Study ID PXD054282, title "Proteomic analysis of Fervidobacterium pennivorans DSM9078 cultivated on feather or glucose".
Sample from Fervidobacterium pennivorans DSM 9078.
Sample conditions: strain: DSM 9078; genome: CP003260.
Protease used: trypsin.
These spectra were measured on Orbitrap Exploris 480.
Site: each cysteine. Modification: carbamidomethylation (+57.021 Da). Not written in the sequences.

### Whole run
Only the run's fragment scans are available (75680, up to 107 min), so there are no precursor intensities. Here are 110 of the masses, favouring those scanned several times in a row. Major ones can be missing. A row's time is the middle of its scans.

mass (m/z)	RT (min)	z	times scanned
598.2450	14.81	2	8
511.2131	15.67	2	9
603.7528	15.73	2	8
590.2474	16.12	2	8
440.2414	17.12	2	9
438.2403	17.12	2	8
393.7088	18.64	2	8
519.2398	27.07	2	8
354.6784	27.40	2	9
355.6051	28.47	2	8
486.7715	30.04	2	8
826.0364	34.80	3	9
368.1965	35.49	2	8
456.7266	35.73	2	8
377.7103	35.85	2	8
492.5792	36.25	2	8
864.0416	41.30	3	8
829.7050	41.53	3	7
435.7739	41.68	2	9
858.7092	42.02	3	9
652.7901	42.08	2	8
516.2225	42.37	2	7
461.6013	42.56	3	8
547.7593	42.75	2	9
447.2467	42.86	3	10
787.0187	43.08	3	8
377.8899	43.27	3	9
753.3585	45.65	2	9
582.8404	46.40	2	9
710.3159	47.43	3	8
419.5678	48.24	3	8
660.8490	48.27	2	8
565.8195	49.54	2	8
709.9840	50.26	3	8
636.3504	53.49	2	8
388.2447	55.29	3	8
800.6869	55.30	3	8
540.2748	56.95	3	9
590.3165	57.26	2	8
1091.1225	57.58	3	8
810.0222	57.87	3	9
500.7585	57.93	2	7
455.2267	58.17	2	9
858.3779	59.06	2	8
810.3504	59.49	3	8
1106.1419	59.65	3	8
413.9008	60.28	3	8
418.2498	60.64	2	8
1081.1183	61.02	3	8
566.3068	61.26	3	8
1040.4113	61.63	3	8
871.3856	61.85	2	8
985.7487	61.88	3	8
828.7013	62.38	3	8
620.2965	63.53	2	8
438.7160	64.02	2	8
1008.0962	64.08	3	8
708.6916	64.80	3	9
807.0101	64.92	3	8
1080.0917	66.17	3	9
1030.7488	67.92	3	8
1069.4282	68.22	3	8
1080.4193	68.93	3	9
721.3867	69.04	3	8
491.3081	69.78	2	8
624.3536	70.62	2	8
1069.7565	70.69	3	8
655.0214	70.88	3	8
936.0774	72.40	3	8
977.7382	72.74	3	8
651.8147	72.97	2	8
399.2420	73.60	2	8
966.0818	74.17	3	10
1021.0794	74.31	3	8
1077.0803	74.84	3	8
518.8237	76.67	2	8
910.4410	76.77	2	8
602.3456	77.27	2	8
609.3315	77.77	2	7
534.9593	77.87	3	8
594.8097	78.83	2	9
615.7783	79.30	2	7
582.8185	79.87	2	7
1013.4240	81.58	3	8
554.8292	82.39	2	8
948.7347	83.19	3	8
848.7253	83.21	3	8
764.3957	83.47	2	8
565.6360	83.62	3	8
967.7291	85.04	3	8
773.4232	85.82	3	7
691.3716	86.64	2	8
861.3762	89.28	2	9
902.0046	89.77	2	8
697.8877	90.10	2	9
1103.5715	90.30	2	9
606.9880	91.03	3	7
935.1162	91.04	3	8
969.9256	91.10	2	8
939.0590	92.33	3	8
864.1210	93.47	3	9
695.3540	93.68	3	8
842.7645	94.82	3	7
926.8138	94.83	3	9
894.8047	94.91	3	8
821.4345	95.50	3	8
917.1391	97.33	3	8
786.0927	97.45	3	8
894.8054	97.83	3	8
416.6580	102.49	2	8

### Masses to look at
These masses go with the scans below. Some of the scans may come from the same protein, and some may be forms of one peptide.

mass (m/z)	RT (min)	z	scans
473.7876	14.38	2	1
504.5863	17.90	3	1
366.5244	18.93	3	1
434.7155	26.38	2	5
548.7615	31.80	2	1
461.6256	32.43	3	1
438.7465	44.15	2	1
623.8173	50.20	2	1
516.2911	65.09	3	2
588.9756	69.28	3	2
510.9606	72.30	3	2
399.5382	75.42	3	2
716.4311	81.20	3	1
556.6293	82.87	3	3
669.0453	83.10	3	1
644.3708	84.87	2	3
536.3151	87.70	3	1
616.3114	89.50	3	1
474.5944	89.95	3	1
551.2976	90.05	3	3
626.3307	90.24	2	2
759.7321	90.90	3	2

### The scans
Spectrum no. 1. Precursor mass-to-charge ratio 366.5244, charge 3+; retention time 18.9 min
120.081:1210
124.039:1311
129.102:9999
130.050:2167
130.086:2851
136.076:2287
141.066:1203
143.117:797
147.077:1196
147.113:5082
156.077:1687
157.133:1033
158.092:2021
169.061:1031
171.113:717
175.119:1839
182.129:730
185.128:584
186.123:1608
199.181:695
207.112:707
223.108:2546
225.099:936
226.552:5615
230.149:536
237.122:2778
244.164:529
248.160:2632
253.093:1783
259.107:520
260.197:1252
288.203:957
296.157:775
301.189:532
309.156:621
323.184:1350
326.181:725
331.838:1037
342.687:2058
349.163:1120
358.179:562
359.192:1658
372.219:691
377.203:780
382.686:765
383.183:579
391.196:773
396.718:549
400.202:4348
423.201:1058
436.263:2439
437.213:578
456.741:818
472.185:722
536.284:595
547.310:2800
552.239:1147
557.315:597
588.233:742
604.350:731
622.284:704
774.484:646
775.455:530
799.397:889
Fragment matches: 147.113 is y1 +K, 248.160 is y2 +T, 377.203 is y3 +E, 547.310 is y5 +GI, 342.687 is y6²⁺ +H, 799.397 is y7 +D, 400.202 is y7²⁺, 456.741 is y8²⁺ +I, 129.102 is y1-H2O, 130.086 is y1-NH3, 230.149 is y2-H2O, 359.192 is y3-H2O, 391.196 is y7-H2O²⁺, 169.061 is b2-NH3, 158.092 is a2, 423.201 is int. IDHG, 437.213 is int. AIDH
Sequence: NAIDHGIETK (prob. 99%)
Source protein: Chemotaxis protein CheA (Ferpe_0477, H9UAS3)

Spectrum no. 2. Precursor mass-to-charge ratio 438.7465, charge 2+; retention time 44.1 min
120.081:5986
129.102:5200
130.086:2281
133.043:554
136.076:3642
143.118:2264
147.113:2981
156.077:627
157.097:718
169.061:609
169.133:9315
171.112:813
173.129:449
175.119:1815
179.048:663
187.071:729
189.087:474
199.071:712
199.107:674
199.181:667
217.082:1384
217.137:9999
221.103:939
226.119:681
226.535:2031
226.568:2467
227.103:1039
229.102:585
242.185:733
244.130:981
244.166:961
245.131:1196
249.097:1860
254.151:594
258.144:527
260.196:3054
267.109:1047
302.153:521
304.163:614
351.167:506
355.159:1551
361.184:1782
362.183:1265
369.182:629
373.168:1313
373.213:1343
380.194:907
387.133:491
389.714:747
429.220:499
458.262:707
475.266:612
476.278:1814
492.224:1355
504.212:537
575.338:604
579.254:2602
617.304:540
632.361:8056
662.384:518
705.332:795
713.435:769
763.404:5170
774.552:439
Fragment matches: 147.113 is y1 +K, 260.196 is y2 +I, 575.338 is y5 +VSE, 632.361 is y6 +G, 763.404 is y7 +M, 245.131 is b2 +IM, 302.153 is b3 +G, 617.304 is b6 +VSE, 129.102 is y1-H2O, 130.086 is y1-NH3, 242.185 is y2-H2O, 458.262 is y4-H2O, 217.137 is a2, 226.119 is int. GVS-H2O, 244.130 is int. GVS
Sequence: IMGVSEIK (prob. 99%)
Source protein: Chemotaxis protein CheA (Ferpe_0477, H9UAS3)

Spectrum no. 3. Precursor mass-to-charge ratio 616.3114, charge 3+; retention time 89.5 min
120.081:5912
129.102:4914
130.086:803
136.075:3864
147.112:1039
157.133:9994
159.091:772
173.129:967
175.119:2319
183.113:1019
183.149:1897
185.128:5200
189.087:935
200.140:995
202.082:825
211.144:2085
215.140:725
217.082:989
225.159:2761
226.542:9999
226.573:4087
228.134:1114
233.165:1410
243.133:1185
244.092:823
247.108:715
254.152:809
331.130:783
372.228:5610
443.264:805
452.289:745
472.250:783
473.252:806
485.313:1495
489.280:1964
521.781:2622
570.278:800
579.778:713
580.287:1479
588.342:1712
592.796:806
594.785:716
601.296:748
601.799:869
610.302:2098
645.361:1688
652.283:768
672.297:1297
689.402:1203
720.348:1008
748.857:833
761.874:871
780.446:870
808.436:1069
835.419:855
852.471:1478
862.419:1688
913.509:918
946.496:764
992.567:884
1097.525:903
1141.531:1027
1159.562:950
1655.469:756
Fragment matches: -
Sequence: no reliable match

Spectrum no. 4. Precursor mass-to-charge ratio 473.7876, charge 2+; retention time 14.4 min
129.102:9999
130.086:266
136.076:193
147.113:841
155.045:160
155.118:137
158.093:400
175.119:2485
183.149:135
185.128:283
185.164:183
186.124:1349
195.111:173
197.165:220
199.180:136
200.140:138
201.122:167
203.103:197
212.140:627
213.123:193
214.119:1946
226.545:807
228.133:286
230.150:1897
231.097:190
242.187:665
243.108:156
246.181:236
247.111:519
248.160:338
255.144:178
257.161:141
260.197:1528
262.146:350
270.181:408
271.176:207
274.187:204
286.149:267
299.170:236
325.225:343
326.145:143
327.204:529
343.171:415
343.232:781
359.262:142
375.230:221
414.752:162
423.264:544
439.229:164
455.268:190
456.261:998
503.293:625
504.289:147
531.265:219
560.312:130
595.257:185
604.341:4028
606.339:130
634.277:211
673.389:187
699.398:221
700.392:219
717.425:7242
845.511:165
Fragment matches: 175.119 is y1 +R, 274.187 is y2 +V, 375.230 is y3 +T, 503.293 is y4 +Q, 604.341 is y5 +T, 717.425 is y6 +I, 423.264 is y7²⁺ +K, 230.150 is b2 +TK, 343.232 is b3 +I, 673.389 is b6 +TQT, 158.093 is y1-NH3, 257.161 is y2-NH3, 700.392 is y6-NH3, 414.752 is y7-NH3²⁺, 212.140 is b2-H2O, 213.123 is b2-NH3, 325.225 is b3-H2O, 201.122 is int. TV, 242.187 is int. KI
Sequence: TKITQTVR (prob. 99%)
Source protein: Chemotaxis protein CheA (Ferpe_0477, H9UAS3)

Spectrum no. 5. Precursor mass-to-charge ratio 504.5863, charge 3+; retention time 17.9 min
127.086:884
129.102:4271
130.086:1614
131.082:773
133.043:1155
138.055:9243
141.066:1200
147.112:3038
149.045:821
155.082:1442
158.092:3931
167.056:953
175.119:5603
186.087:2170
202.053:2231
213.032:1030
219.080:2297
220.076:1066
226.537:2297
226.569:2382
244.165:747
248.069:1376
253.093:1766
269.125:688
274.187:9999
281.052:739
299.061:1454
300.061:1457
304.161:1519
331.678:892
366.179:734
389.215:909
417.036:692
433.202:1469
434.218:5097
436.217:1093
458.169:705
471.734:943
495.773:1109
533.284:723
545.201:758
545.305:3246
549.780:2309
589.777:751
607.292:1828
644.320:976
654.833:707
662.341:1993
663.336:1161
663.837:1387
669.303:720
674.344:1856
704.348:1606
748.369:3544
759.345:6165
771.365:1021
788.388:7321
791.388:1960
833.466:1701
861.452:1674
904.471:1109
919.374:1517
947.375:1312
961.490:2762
Against scan 1, the neutral mass is about 414.19 Da heavier. Shifted by that mass, divided by the ion's charge: scan 1's y2 to 662.341 (y5 here), y3 to 791.388 (y6 here), y5 to 961.490 (y8 here), y6²⁺ to 549.780 (y9²⁺ here), y7²⁺ to 607.292 (y10²⁺ here).
Fragment matches: 175.119 is y1 +R, 304.161 is y2 +E, 433.202 is y3 +E, 662.341 is y5 +TK, 331.678 is y5²⁺, 791.388 is y6 +E, 904.471 is y7 +I, 961.490 is y8 +G, 549.780 is y9²⁺ +H, 607.292 is y10²⁺ +D, 663.837 is y11²⁺ +I, 186.087 is b2 +NA, 654.833 is y11-H2O²⁺, 158.092 is a2, 366.179 is int. IDH
Sequence: NAIDHGIETKEER (prob. 99%)
Source protein: Chemotaxis protein CheA (Ferpe_0477, H9UAS3)
Further peaks fit a co-eluting peptide: AM[+15.9949]NEGVDVR, charge 2, m/z 503.73; its peaks: 219.080 is b2, 274.187 is y2, 389.215 is y3, 545.305 is y5, 674.344 is y6, 788.388 is y7

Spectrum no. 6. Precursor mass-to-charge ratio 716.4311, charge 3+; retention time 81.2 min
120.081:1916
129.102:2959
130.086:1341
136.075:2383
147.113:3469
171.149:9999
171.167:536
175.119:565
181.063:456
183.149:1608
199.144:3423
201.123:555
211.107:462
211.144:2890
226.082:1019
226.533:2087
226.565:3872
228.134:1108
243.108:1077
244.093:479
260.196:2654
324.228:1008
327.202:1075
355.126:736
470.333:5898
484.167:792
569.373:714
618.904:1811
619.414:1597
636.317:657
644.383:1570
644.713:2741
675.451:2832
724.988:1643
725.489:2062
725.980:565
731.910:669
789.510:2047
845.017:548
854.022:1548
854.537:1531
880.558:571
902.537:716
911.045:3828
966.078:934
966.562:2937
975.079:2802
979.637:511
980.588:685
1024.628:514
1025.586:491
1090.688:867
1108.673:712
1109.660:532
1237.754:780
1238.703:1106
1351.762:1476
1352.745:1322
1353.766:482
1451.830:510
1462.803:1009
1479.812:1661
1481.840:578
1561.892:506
Fragment matches: 147.113 is y1 +K, 260.196 is y2 +I, 470.333 is y4 +PL, 569.373 is y10²⁺, 618.904 is y11²⁺ +V, 675.451 is y12²⁺ +I, 724.988 is y13²⁺ +V, 789.510 is y14²⁺ +E, 854.022 is y15²⁺ +E, 911.045 is y16²⁺ +N, 975.079 is y17²⁺ +Q, 199.144 is b2 +VV, 327.202 is b3 +Q, 129.102 is y1-H2O, 130.086 is y1-NH3, 845.017 is y15-H2O²⁺, 902.537 is y16-NH3²⁺, 966.078 is y17-H2O²⁺, 966.562 is y17-NH3²⁺, 171.149 is a2, 183.149 is int. IP-CO, 211.144 is int. IP, 226.082 is int. NE-H2O, 228.134 is int. VQ, 243.108 is int. QN, 244.093 is int. NE, 324.228 is int. IPL, 725.489 is y13²⁺ iso1
Sequence: VVQNEEVIVIRGEVIPLIK (prob. 99%)
Source protein: Chemotaxis protein CheA (Ferpe_0477, H9UAS3)

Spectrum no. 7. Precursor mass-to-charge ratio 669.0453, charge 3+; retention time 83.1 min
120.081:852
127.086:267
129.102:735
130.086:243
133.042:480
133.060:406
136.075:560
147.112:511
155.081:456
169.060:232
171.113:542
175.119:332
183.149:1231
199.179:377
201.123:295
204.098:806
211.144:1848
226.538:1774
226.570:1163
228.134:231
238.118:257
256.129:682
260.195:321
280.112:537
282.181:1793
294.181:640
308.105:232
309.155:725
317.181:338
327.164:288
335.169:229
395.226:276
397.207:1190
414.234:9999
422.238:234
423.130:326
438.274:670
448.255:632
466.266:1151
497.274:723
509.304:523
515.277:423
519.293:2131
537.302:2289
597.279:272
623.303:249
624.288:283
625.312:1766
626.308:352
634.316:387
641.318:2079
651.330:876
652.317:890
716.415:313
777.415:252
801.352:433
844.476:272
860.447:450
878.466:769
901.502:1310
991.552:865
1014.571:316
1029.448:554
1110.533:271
Fragment matches: 147.112 is y1 +K, 260.195 is y2 +I, 716.415 is y6, 844.476 is y7 +Q, 901.502 is y8 +G, 1014.571 is y9 +I, 777.415 is b7, 878.466 is b8 +T, 991.552 is b9 +L, 129.102 is y1-H2O, 130.086 is y1-NH3, 414.234 is y7-NH3²⁺, 860.447 is b8-H2O, 136.075 is imm. Y
Sequence: KYGLTVDTLIGQEDIVIK (prob. 90%)
Source protein: Chemotaxis protein CheA (Ferpe_0477, H9UAS3)

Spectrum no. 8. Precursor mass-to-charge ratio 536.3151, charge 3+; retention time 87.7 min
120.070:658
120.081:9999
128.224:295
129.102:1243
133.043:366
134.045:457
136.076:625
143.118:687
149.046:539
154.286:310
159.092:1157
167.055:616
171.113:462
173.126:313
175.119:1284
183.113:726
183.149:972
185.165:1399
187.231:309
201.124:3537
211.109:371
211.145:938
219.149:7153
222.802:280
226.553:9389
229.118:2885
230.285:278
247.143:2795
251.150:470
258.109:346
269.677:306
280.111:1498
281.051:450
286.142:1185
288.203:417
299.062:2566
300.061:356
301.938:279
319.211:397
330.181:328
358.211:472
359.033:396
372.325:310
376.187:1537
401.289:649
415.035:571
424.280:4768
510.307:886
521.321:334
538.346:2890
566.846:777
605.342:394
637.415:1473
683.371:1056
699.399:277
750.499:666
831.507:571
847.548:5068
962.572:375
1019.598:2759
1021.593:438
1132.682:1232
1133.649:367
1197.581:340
Fragment matches: 175.119 is y1 +R, 288.203 is y2 +I, 401.289 is y3 +L, 538.346 is y4 +H, 269.677 is y4²⁺, 637.415 is y5 +V, 319.211 is y5²⁺, 750.499 is y6 +L, 847.548 is y7 +P, 424.280 is y7²⁺, 962.572 is y8 +D, 1019.598 is y9 +G, 510.307 is y9²⁺, 1132.682 is y10 +I, 566.846 is y10²⁺, 247.143 is b2 +FV, 376.187 is b3 +E, 521.321 is y4-NH3, 219.149 is a2, 143.118 is int. IG-CO, 171.113 is int. IG, 183.149 is int. PL-CO, 201.124 is int. VE-CO, 211.109 is int. VE-H2O, 211.145 is int. PL, 229.118 is int. VE, 251.150 is int. HL, 286.142 is int. IGD, 120.081 is imm. F
Sequence: FVEVIGDPLVHLIR (prob. 99%)
Source protein: Chemotaxis protein CheA (Ferpe_0477, H9UAS3)

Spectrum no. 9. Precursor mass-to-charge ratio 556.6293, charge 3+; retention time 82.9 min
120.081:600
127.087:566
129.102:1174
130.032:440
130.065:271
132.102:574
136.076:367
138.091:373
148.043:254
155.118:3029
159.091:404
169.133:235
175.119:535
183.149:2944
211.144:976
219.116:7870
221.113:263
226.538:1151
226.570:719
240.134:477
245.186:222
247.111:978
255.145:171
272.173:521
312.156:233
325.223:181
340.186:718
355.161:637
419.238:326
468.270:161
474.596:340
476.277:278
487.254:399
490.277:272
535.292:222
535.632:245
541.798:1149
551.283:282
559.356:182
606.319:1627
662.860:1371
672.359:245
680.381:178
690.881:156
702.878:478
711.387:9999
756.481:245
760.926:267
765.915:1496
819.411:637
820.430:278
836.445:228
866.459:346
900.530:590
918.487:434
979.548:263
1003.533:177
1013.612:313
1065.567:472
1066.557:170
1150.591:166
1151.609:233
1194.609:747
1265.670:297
Fragment matches: 175.119 is y1 +R, 272.173 is y2 +P, 419.238 is y3 +F, 836.445 is y6 +FNR, 468.270 is y7²⁺ +V, 541.798 is y8²⁺ +F, 606.319 is y9²⁺ +E, 662.860 is y10²⁺ +I, 711.387 is y11²⁺ +P, 474.596 is y11³⁺, 760.926 is y12²⁺ +V, 247.111 is b2 +M[+15.9949]V, 255.145 is y2-NH3, 672.359 is y5-NH3, 918.487 is y7-NH3, 1065.567 is y8-NH3, 1194.609 is y9-NH3, 702.878 is y11-NH3²⁺, 219.116 is a2, 183.149 is int. PI-CO, 211.144 is int. PI, 340.186 is int. PIE, 487.254 is int. PIEF, 120.081 is imm. F
Sequence: M[+15.9949]VPIEFVFNRFPR (prob. 99%)
Source protein: Chemotaxis protein CheA (Ferpe_0477, H9UAS3)

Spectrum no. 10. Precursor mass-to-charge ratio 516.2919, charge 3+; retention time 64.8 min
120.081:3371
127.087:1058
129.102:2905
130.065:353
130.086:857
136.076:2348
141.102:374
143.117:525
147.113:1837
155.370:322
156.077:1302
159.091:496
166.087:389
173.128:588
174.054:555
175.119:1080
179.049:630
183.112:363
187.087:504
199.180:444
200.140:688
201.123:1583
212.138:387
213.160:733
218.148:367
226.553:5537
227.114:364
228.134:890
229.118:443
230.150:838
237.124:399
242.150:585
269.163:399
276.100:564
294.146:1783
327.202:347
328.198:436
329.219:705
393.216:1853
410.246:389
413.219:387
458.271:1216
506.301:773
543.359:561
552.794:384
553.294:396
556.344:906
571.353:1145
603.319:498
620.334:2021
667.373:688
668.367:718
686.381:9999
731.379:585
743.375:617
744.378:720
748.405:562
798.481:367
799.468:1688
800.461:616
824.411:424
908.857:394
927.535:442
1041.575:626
Fragment matches: 147.113 is y1 +K, 294.146 is y2 +M[+15.9949], 393.216 is y3 +V, 506.301 is y4 +I, 620.334 is y5 +N, 748.405 is y6 +Q, 458.271 is b4, 571.353 is b5 +L, 686.381 is b6 +D, 799.468 is b7 +L, 927.535 is b8 +Q, 1041.575 is b9 +N, 129.102 is y1-H2O, 130.086 is y1-NH3, 230.150 is y2-CH4SO, 329.219 is y3-CH4SO, 556.344 is y5-CH4SO, 603.319 is y5-NH3, 731.379 is y6-NH3, 227.114 is b2-NH3, 668.367 is b6-H2O, 543.359 is a5, 200.140 is int. NI-CO, 201.123 is int. LD-CO, 213.160 is int. IV, 228.134 is int. NI, 229.118 is int. LD, 242.150 is int. LQ, 327.202 is int. NIV
Sequence: SRITLDLQNIVM[+15.9949]K (prob. 99%)
Source protein: Chemotaxis protein CheA (Ferpe_0477, H9UAS3)

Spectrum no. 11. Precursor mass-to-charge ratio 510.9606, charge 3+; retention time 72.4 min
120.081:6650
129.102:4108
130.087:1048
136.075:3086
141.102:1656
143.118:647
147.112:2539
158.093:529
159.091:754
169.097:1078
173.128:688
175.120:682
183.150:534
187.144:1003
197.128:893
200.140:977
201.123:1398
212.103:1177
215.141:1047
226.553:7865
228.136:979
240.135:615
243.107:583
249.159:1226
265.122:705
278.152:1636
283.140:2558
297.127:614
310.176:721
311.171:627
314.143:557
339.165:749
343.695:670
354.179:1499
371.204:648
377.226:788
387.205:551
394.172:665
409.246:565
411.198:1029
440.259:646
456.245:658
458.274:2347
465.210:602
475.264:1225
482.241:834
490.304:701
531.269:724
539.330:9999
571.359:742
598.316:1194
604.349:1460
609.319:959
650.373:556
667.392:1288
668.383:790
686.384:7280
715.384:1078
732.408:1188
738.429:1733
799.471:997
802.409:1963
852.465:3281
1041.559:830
Compared with scan 10, the neutral mass is about 15.99 Da lighter. Recurring here: that scan's b4, b5, b6, b7, b9 and y1. Shifted by that mass: that scan's y2 to 278.152, y3 to 377.226, y4 to 490.304, y5 to 604.349, y6 to 732.408.
Fragment matches: 147.112 is y1 +K, 278.152 is y2 +M, 377.226 is y3 +V, 490.304 is y4 +I, 604.349 is y5 +N, 732.408 is y6 +Q, 458.274 is b4, 571.359 is b5 +L, 686.384 is b6 +D, 343.695 is b6²⁺, 799.471 is b7 +L, 1041.559 is b9 +QN, 129.102 is y1-H2O, 130.087 is y1-NH3, 715.384 is y6-NH3, 440.259 is b4-H2O, 668.383 is b6-H2O
Sequence: SRITLDLQNIVMK (prob. 99%)
Source protein: Chemotaxis protein CheA (Ferpe_0477, H9UAS3)

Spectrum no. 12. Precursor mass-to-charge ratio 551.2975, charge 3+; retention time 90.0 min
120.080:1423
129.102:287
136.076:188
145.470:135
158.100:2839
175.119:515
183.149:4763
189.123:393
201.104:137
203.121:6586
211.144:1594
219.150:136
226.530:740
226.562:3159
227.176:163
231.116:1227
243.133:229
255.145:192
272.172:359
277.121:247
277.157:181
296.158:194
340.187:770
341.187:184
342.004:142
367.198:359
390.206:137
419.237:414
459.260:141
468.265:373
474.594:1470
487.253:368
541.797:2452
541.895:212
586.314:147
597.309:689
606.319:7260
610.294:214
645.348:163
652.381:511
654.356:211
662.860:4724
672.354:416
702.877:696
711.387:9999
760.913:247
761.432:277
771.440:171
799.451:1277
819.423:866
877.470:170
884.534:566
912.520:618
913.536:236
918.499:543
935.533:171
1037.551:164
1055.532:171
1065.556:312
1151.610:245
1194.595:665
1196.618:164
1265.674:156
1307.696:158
Relative to scan 9, this peptide measures about 16.00 Da lighter. Recurring here: scan 9's y2, y3, y7²⁺, y8²⁺, y9²⁺, y10²⁺, y11²⁺ and y11³⁺. Moved by the same mass: that scan's b2 to 231.116.
Fragment matches: 175.119 is y1 +R, 272.172 is y2 +P, 419.237 is y3 +F, 468.265 is y7²⁺, 541.797 is y8²⁺ +F, 606.319 is y9²⁺ +E, 662.860 is y10²⁺ +I, 711.387 is y11²⁺ +P, 474.594 is y11³⁺, 231.116 is b2 +MV, 255.145 is y2-NH3, 672.354 is y5-NH3, 819.423 is y6-NH3, 918.499 is y7-NH3, 1065.556 is y8-NH3, 1194.595 is y9-NH3, 597.309 is y9-H2O²⁺, 1307.696 is y10-NH3, 702.877 is y11-NH3²⁺, 203.121 is a2, 183.149 is int. PI-CO, 211.144 is int. PI, 243.133 is int. IE, 340.187 is int. PIE, 487.253 is int. PIEF, 120.080 is imm. F
Sequence: MVPIEFVFNRFPR (prob. 99%)
Source protein: Chemotaxis protein CheA (Ferpe_0477, H9UAS3)

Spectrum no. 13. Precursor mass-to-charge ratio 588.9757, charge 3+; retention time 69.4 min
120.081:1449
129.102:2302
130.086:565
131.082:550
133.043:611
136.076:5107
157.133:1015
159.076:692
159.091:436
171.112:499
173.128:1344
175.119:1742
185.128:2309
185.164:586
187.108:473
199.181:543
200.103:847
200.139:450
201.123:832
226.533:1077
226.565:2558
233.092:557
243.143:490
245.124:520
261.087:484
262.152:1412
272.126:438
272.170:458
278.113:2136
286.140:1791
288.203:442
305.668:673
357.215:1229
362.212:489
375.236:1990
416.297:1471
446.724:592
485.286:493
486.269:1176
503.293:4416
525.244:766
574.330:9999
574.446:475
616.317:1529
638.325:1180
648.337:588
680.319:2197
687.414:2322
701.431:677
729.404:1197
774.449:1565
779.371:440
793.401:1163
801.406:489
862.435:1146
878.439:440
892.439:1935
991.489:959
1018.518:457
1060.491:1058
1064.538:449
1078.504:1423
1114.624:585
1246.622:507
Fragment matches: 175.119 is y1 +R, 262.152 is y2 +S, 375.236 is y3 +L, 503.293 is y4 +Q, 574.330 is y5 +A, 687.414 is y6 +L, 774.449 is y7 +S, 1018.518 is y9 +DE, 1246.622 is y11 +EV, 278.113 is b2 +YN, 648.337 is b5 +IKE, 862.435 is b7 +VD, 991.489 is b8 +E, 1078.504 is b9 +S, 245.124 is y2-NH3, 485.286 is y4-H2O, 486.269 is y4-NH3, 243.143 is y4-H2O²⁺, 261.087 is b2-NH3, 729.404 is b6-H2O, 1060.491 is b9-H2O, 157.133 is int. LA-CO, 173.128 is int. SL-CO, 185.128 is int. LA, 200.103 is int. AQ, 201.123 is int. SL, 357.215 is int. KEV, 136.076 is imm. Y
Sequence: YNIKEVDESLAQLSR (prob. 99%)
Source protein: Chemotaxis protein CheA (Ferpe_0477, H9UAS3)

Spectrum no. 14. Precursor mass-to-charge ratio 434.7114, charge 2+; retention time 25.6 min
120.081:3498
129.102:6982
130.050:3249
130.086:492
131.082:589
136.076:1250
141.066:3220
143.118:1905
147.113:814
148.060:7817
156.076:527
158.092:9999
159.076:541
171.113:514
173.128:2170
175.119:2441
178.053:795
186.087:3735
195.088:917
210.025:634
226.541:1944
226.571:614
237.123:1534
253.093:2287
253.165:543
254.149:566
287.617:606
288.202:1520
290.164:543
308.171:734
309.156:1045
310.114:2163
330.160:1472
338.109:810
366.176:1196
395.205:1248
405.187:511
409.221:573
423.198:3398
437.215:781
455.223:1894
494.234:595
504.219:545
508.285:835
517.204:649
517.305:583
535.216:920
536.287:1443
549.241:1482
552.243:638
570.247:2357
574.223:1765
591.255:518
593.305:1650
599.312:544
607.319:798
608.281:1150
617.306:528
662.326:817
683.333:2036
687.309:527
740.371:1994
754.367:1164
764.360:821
Fragment matches: 148.060 is y1 +E, 455.223 is y4 +HGI, 570.247 is y5 +D, 683.333 is y6 +I, 754.367 is y7 +A, 186.087 is b2 +NA, 608.281 is b6, 130.050 is y1-H2O, 437.215 is y4-H2O, 552.243 is y5-H2O, 591.255 is b6-NH3, 158.092 is a2, 308.171 is int. HGI, 310.114 is int. DHG, 366.176 is int. IDH, 423.198 is int. IDHG
Sequence: NAIDHGIE (prob. 99%)
Source protein: Chemotaxis protein CheA (Ferpe_0477, H9UAS3)

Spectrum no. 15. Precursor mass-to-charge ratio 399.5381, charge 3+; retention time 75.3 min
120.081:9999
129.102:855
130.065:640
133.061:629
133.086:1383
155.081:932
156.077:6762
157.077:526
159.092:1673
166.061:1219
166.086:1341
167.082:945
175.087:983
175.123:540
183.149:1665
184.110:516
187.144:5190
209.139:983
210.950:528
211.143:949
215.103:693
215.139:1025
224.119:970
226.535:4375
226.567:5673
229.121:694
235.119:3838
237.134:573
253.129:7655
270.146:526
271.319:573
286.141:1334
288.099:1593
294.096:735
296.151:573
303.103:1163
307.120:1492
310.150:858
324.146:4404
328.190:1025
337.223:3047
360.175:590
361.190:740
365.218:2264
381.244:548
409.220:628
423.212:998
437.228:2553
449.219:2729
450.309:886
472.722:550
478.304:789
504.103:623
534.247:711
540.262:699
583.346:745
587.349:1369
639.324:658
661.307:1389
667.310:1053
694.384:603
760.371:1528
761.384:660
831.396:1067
Fragment matches: 156.077 is y1 +H, 253.129 is y2 +P, 661.307 is y5 +FNF, 760.371 is y6 +V, 449.219 is y7²⁺ +H, 437.228 is b3 +LWH, 235.119 is y2-H2O, 423.212 is int. WHV, 120.081 is imm. F, 159.092 is imm. W
Sequence: LWHVFNFPH (prob. 99%)
Source protein: Chemotaxis protein CheA (Ferpe_0477, H9UAS3)

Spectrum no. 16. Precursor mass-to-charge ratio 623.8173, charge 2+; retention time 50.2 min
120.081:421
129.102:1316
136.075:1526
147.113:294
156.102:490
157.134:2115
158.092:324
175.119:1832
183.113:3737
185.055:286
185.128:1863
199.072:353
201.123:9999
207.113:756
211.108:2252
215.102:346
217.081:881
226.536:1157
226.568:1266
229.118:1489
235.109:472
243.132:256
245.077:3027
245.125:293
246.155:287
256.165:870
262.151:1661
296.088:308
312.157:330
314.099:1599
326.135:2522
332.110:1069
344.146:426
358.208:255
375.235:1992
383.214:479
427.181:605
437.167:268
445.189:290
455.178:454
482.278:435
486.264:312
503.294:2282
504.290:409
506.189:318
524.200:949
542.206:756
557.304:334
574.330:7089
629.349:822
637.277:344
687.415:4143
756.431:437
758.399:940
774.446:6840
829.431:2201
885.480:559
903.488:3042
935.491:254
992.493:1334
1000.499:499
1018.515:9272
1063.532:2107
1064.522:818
Relative to scan 13, this peptide measures about 518.29 Da lighter. Recurring here: that scan's y1, y2, y3, y4, y5, y6, y7 and y9. Shifted by that mass: that scan's b7 to 344.146 (b3 here).
Fragment matches: 175.119 is y1 +R, 262.151 is y2 +S, 375.235 is y3 +L, 503.294 is y4 +Q, 574.330 is y5 +A, 687.415 is y6 +L, 774.446 is y7 +S, 903.488 is y8 +E, 1018.515 is y9 +D, 229.118 is b2 +EV, 344.146 is b3 +D, 158.092 is y1-NH3, 245.125 is y2-NH3, 358.208 is y3-NH3, 486.264 is y4-NH3, 557.304 is y5-NH3, 756.431 is y7-H2O, 885.480 is y8-H2O, 1000.499 is y9-H2O, 211.108 is b2-H2O, 326.135 is b3-H2O, 455.178 is b4-H2O, 542.206 is b5-H2O, 201.123 is a2, 157.134 is int. LA-CO, 185.128 is int. LA, 199.072 is int. ES-H2O, 215.102 is int. VD, 217.081 is int. ES, 245.077 is int. DE, 314.099 is int. DES-H2O, 332.110 is int. DES, 445.189 is int. DESL
Sequence: EVDESLAQLSR (prob. 99%)
Source protein: Chemotaxis protein CheA (Ferpe_0477, H9UAS3)

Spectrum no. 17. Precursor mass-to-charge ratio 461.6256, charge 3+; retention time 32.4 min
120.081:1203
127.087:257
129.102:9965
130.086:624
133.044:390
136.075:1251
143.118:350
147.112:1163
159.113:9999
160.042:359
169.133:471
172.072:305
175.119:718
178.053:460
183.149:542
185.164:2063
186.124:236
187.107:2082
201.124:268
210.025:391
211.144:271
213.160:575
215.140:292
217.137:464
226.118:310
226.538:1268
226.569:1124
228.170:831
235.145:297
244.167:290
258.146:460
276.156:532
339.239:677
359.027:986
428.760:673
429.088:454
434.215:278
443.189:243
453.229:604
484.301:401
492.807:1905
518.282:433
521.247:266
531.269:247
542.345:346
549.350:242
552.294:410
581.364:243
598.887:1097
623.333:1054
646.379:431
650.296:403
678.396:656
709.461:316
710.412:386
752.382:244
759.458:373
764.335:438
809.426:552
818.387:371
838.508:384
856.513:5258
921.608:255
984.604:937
Fragment matches: 147.112 is y1 +K, 276.156 is y2 +E, 518.282 is y4 +IE, 646.379 is y5 +K, 759.458 is y6 +L, 856.513 is y7 +P, 428.760 is y7²⁺, 984.604 is y8 +K, 492.807 is y8²⁺, 542.345 is y9²⁺ +V, 598.887 is y10²⁺ +I, 187.107 is b2 +SV, 129.102 is y1-H2O, 130.086 is y1-NH3, 258.146 is y2-H2O, 838.508 is y7-H2O, 484.301 is y8-NH3²⁺, 159.113 is a2, 183.149 is int. PL-CO, 185.164 is int. VI-CO, 211.144 is int. PL, 213.160 is int. VI, 228.170 is int. VK, 339.239 is int. KPL, 581.364 is int. PLKIE, 710.412 is int. PLKIEE
Sequence: SVIVKPLKIEEK (prob. 99%)
Source protein: Chemotaxis protein CheA (Ferpe_0477, H9UAS3)

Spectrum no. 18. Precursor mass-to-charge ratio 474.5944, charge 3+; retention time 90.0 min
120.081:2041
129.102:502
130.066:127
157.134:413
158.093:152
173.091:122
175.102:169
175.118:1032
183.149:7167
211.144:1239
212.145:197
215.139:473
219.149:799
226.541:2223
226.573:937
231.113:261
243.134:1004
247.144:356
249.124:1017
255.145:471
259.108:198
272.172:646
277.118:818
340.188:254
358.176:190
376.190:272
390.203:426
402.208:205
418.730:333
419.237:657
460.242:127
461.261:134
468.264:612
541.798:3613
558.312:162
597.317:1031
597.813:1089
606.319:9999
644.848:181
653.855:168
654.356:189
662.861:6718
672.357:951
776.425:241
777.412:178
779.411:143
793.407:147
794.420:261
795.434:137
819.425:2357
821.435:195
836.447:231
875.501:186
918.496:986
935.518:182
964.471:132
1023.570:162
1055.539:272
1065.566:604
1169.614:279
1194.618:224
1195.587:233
Against scan 12, this peptide measures about 230.11 Da lighter. Recurring here: scan 12's y1, y2, y3, y7²⁺, y8²⁺, y9²⁺ and y10²⁺.
Fragment matches: 175.118 is y1 +R, 272.172 is y2 +P, 419.237 is y3 +F, 836.447 is y6 +FNR, 418.730 is y6²⁺, 935.518 is y7 +V, 468.264 is y7²⁺, 541.798 is y8²⁺ +F, 606.319 is y9²⁺ +E, 662.861 is y10²⁺ +I, 211.144 is b2 +PI, 340.188 is b3 +E, 158.093 is y1-NH3, 255.145 is y2-NH3, 402.208 is y3-NH3, 558.312 is y4-NH3, 672.357 is y5-NH3, 819.425 is y6-NH3, 918.496 is y7-NH3, 1065.566 is y8-NH3, 1194.618 is y9-NH3, 597.317 is y9-H2O²⁺, 597.813 is y9-NH3²⁺, 653.855 is y10-H2O²⁺, 654.356 is y10-NH3²⁺, 183.149 is a2, 215.139 is int. IE-CO, 219.149 is int. FV-CO, 243.134 is int. IE, 247.144 is int. FV, 249.124 is int. EF-CO, 259.108 is int. EF-H2O, 277.118 is int. EF, 390.203 is int. IEF, 120.081 is imm. F, 212.145 is b2 iso1
Sequence: PIEFVFNRFPR (prob. 99%)
Source protein: Chemotaxis protein CheA (Ferpe_0477, H9UAS3)

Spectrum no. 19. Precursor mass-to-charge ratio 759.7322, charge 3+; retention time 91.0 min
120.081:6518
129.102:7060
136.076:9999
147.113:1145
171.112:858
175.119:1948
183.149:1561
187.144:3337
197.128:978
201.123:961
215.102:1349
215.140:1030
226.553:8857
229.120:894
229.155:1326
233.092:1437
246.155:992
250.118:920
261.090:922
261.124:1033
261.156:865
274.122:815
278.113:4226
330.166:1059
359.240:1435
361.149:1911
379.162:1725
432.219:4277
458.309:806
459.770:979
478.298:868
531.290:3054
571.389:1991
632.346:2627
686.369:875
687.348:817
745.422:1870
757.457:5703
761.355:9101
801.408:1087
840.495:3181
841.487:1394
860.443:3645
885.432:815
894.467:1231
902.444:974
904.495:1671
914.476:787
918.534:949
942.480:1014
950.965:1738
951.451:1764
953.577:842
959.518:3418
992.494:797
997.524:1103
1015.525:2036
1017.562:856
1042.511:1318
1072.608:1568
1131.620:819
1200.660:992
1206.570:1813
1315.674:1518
Fragment matches: 175.119 is y1 +R, 246.155 is y2 +A, 359.240 is y3 +I, 458.309 is y4 +V, 571.389 is y5 +L, 757.457 is y7 +GE, 904.495 is y8 +M[+15.9949], 1017.562 is y9 +L, 1131.620 is y10 +N, 215.102 is b2 +VD, 686.369 is b6, 801.408 is b7 +D, 902.444 is b8 +T, 1015.525 is b9 +L, 687.348 is b12²⁺ +MNL, 840.495 is y8-CH4SO, 953.577 is y9-CH4SO, 885.432 is b8-NH3, 997.524 is b9-H2O, 950.965 is b17-H2O²⁺, 951.451 is b17-NH3²⁺, 330.166 is int. LDT
Sequence: VDTEKLDTLMNLM[+15.9949]GELVIAR (prob. 99%)
Source protein: Chemotaxis protein CheA (Ferpe_0477, H9UAS3)

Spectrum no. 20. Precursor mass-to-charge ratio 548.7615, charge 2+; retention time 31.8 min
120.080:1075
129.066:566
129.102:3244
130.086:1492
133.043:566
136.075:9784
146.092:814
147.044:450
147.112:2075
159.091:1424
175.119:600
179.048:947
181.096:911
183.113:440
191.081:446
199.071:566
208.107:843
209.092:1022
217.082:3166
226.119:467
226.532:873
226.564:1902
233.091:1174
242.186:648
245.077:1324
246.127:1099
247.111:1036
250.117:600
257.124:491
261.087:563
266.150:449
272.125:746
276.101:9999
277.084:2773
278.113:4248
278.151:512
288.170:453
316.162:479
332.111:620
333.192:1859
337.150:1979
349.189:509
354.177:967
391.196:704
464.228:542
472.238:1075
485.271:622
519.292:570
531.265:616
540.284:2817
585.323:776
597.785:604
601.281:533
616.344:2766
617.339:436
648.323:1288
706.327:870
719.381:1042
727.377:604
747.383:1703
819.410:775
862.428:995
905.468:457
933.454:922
Fragment matches: 706.327 is y6, 819.410 is y7 +I, 933.454 is y8 +N, 278.113 is b2 +YN, 391.196 is b3 +I, 519.292 is b4 +K, 862.428 is b7 +EVD, 217.082 is y2-H2O, 332.111 is y3-H2O, 261.087 is b2-NH3, 316.162 is b5-NH3²⁺, 250.117 is a2, 472.238 is int. KEVD, 485.271 is int. NIKE, 136.075 is imm. Y
Sequence: YNIKEVDES (prob. 99%)
Source protein: Chemotaxis protein CheA (Ferpe_0477, H9UAS3)

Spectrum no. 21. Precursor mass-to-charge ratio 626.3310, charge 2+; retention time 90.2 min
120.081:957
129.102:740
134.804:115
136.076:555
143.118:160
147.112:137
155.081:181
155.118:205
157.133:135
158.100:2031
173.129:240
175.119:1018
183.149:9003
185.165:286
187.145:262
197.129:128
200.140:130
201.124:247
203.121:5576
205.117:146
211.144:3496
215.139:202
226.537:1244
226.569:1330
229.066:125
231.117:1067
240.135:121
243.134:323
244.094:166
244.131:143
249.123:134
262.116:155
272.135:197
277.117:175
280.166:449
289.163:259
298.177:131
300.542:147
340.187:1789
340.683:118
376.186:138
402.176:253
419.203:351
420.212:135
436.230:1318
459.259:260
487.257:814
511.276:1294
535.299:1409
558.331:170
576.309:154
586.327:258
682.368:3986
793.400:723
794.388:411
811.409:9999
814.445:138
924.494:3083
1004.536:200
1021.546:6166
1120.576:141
Against scan 12, the neutral mass is about 400.22 Da lighter. Recurring here: scan 12's b2 and y1. Moved by the same mass, divided by the ion's charge: scan 12's y11²⁺ to 511.276 (y8²⁺ here).
Fragment matches: 175.119 is y1 +R, 289.163 is y2 +N, 436.230 is y3 +F, 535.299 is y4 +V, 682.368 is y5 +F, 811.409 is y6 +E, 924.494 is y7 +I, 1021.546 is y8 +P, 511.276 is y8²⁺, 231.117 is b2 +MV, 272.135 is y2-NH3, 419.203 is y3-NH3, 793.400 is y6-H2O, 794.388 is y6-NH3, 203.121 is a2, 183.149 is int. PI-CO, 197.129 is int. VP, 211.144 is int. PI, 215.139 is int. IE-CO, 243.134 is int. IE, 249.123 is int. EF-CO, 262.116 is int. FN, 277.117 is int. EF, 340.187 is int. PIE, 376.186 is int. EFV, 487.257 is int. PIEF, 586.327 is int. PIEFV, 120.081 is imm. F
Sequence: MVPIEFVFNR (prob. 99%)
Source protein: Chemotaxis protein CheA (Ferpe_0477, H9UAS3)

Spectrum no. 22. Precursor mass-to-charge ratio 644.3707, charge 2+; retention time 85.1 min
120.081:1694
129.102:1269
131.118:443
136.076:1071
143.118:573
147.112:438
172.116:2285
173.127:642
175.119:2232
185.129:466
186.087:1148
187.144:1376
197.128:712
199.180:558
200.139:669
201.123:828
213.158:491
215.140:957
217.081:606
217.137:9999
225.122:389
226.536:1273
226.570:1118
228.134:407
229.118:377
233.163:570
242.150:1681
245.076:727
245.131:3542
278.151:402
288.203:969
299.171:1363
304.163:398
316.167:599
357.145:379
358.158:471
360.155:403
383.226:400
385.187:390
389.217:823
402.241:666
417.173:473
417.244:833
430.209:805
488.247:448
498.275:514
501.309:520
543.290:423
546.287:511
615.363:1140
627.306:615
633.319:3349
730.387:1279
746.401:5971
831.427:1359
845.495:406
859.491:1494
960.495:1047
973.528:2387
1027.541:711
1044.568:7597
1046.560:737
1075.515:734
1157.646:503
Against scan 11, this peptide measures about 243.13 Da lighter. Recurring here: that scan's y1 and y2. Moved by the same mass: scan 11's b4 to 215.140 (b2 here).
Fragment matches: 147.112 is y1 +K, 278.151 is y2 +M, 845.495 is y7, 215.140 is b2 +IT, 129.102 is y1-H2O, 1157.646 is y10-NH3, 197.128 is b2-H2O, 187.144 is a2
Sequence: ITLDLQNIVMK (prob. 90%)
Source protein: Chemotaxis protein CheA (Ferpe_0477, H9UAS3)
Further peaks fit a co-eluting peptide: MIANILSEIER, charge 2, m/z 644.85; its peaks: 175.119 is y1, 245.131 is b2, 304.163 is y2, 316.167 is b3, 417.244 is y3, 430.209 is b4, 546.287 is y4, 633.319 is y5, 746.401 is y6, 859.491 is y7, 973.528 is y8, 1044.568 is y9

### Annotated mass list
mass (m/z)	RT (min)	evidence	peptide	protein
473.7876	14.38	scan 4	TKITQTVR	Chemotaxis protein CheA (H9UAS3)
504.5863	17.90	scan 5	NAIDHGIETKEER	Chemotaxis protein CheA (H9UAS3)
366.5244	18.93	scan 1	NAIDHGIETK	Chemotaxis protein CheA (H9UAS3)
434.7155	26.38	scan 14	NAIDHGIE	Chemotaxis protein CheA (H9UAS3)
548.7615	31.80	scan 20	YNIKEVDES	Chemotaxis protein CheA (H9UAS3)
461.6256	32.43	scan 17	SVIVKPLKIEEK	Chemotaxis protein CheA (H9UAS3)
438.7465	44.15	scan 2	IMGVSEIK	Chemotaxis protein CheA (H9UAS3)
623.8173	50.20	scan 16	EVDESLAQLSR	Chemotaxis protein CheA (H9UAS3)
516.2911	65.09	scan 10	SRITLDLQNIVM[+15.9949]K	Chemotaxis protein CheA (H9UAS3)
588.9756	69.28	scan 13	YNIKEVDESLAQLSR	Chemotaxis protein CheA (H9UAS3)
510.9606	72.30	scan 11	SRITLDLQNIVMK	Chemotaxis protein CheA (H9UAS3)
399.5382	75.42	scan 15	LWHVFNFPH	Chemotaxis protein CheA (H9UAS3)
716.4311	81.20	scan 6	VVQNEEVIVIRGEVIPLIK	Chemotaxis protein CheA (H9UAS3)
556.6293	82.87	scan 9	M[+15.9949]VPIEFVFNRFPR	Chemotaxis protein CheA (H9UAS3)
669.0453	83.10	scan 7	KYGLTVDTLIGQEDIVIK	Chemotaxis protein CheA (H9UAS3)
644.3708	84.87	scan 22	ITLDLQNIVMK	Chemotaxis protein CheA (H9UAS3)
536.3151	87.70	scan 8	FVEVIGDPLVHLIR	Chemotaxis protein CheA (H9UAS3)
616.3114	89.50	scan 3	not assigned	-
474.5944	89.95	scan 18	PIEFVFNRFPR	Chemotaxis protein CheA (H9UAS3)
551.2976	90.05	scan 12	MVPIEFVFNRFPR	Chemotaxis protein CheA (H9UAS3)
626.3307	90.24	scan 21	MVPIEFVFNR	Chemotaxis protein CheA (H9UAS3)
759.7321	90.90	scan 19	VDTEKLDTLMNLM[+15.9949]GELVIAR	Chemotaxis protein CheA (H9UAS3)

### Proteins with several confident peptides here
- Scans 1, 2, 4, 5, 6, 7, 8, 9, 10, 11, 12, 13, 14, 15, 16, 17, 18, 19, 20, 21 and 22: 19 peptides of Chemotaxis protein CheA (Ferpe_0477, H9UAS3). These scans cover residues 254-273, 297-324, 334-359, 362-374, 402-428, 583-610 and 628-645 of its 681 residues.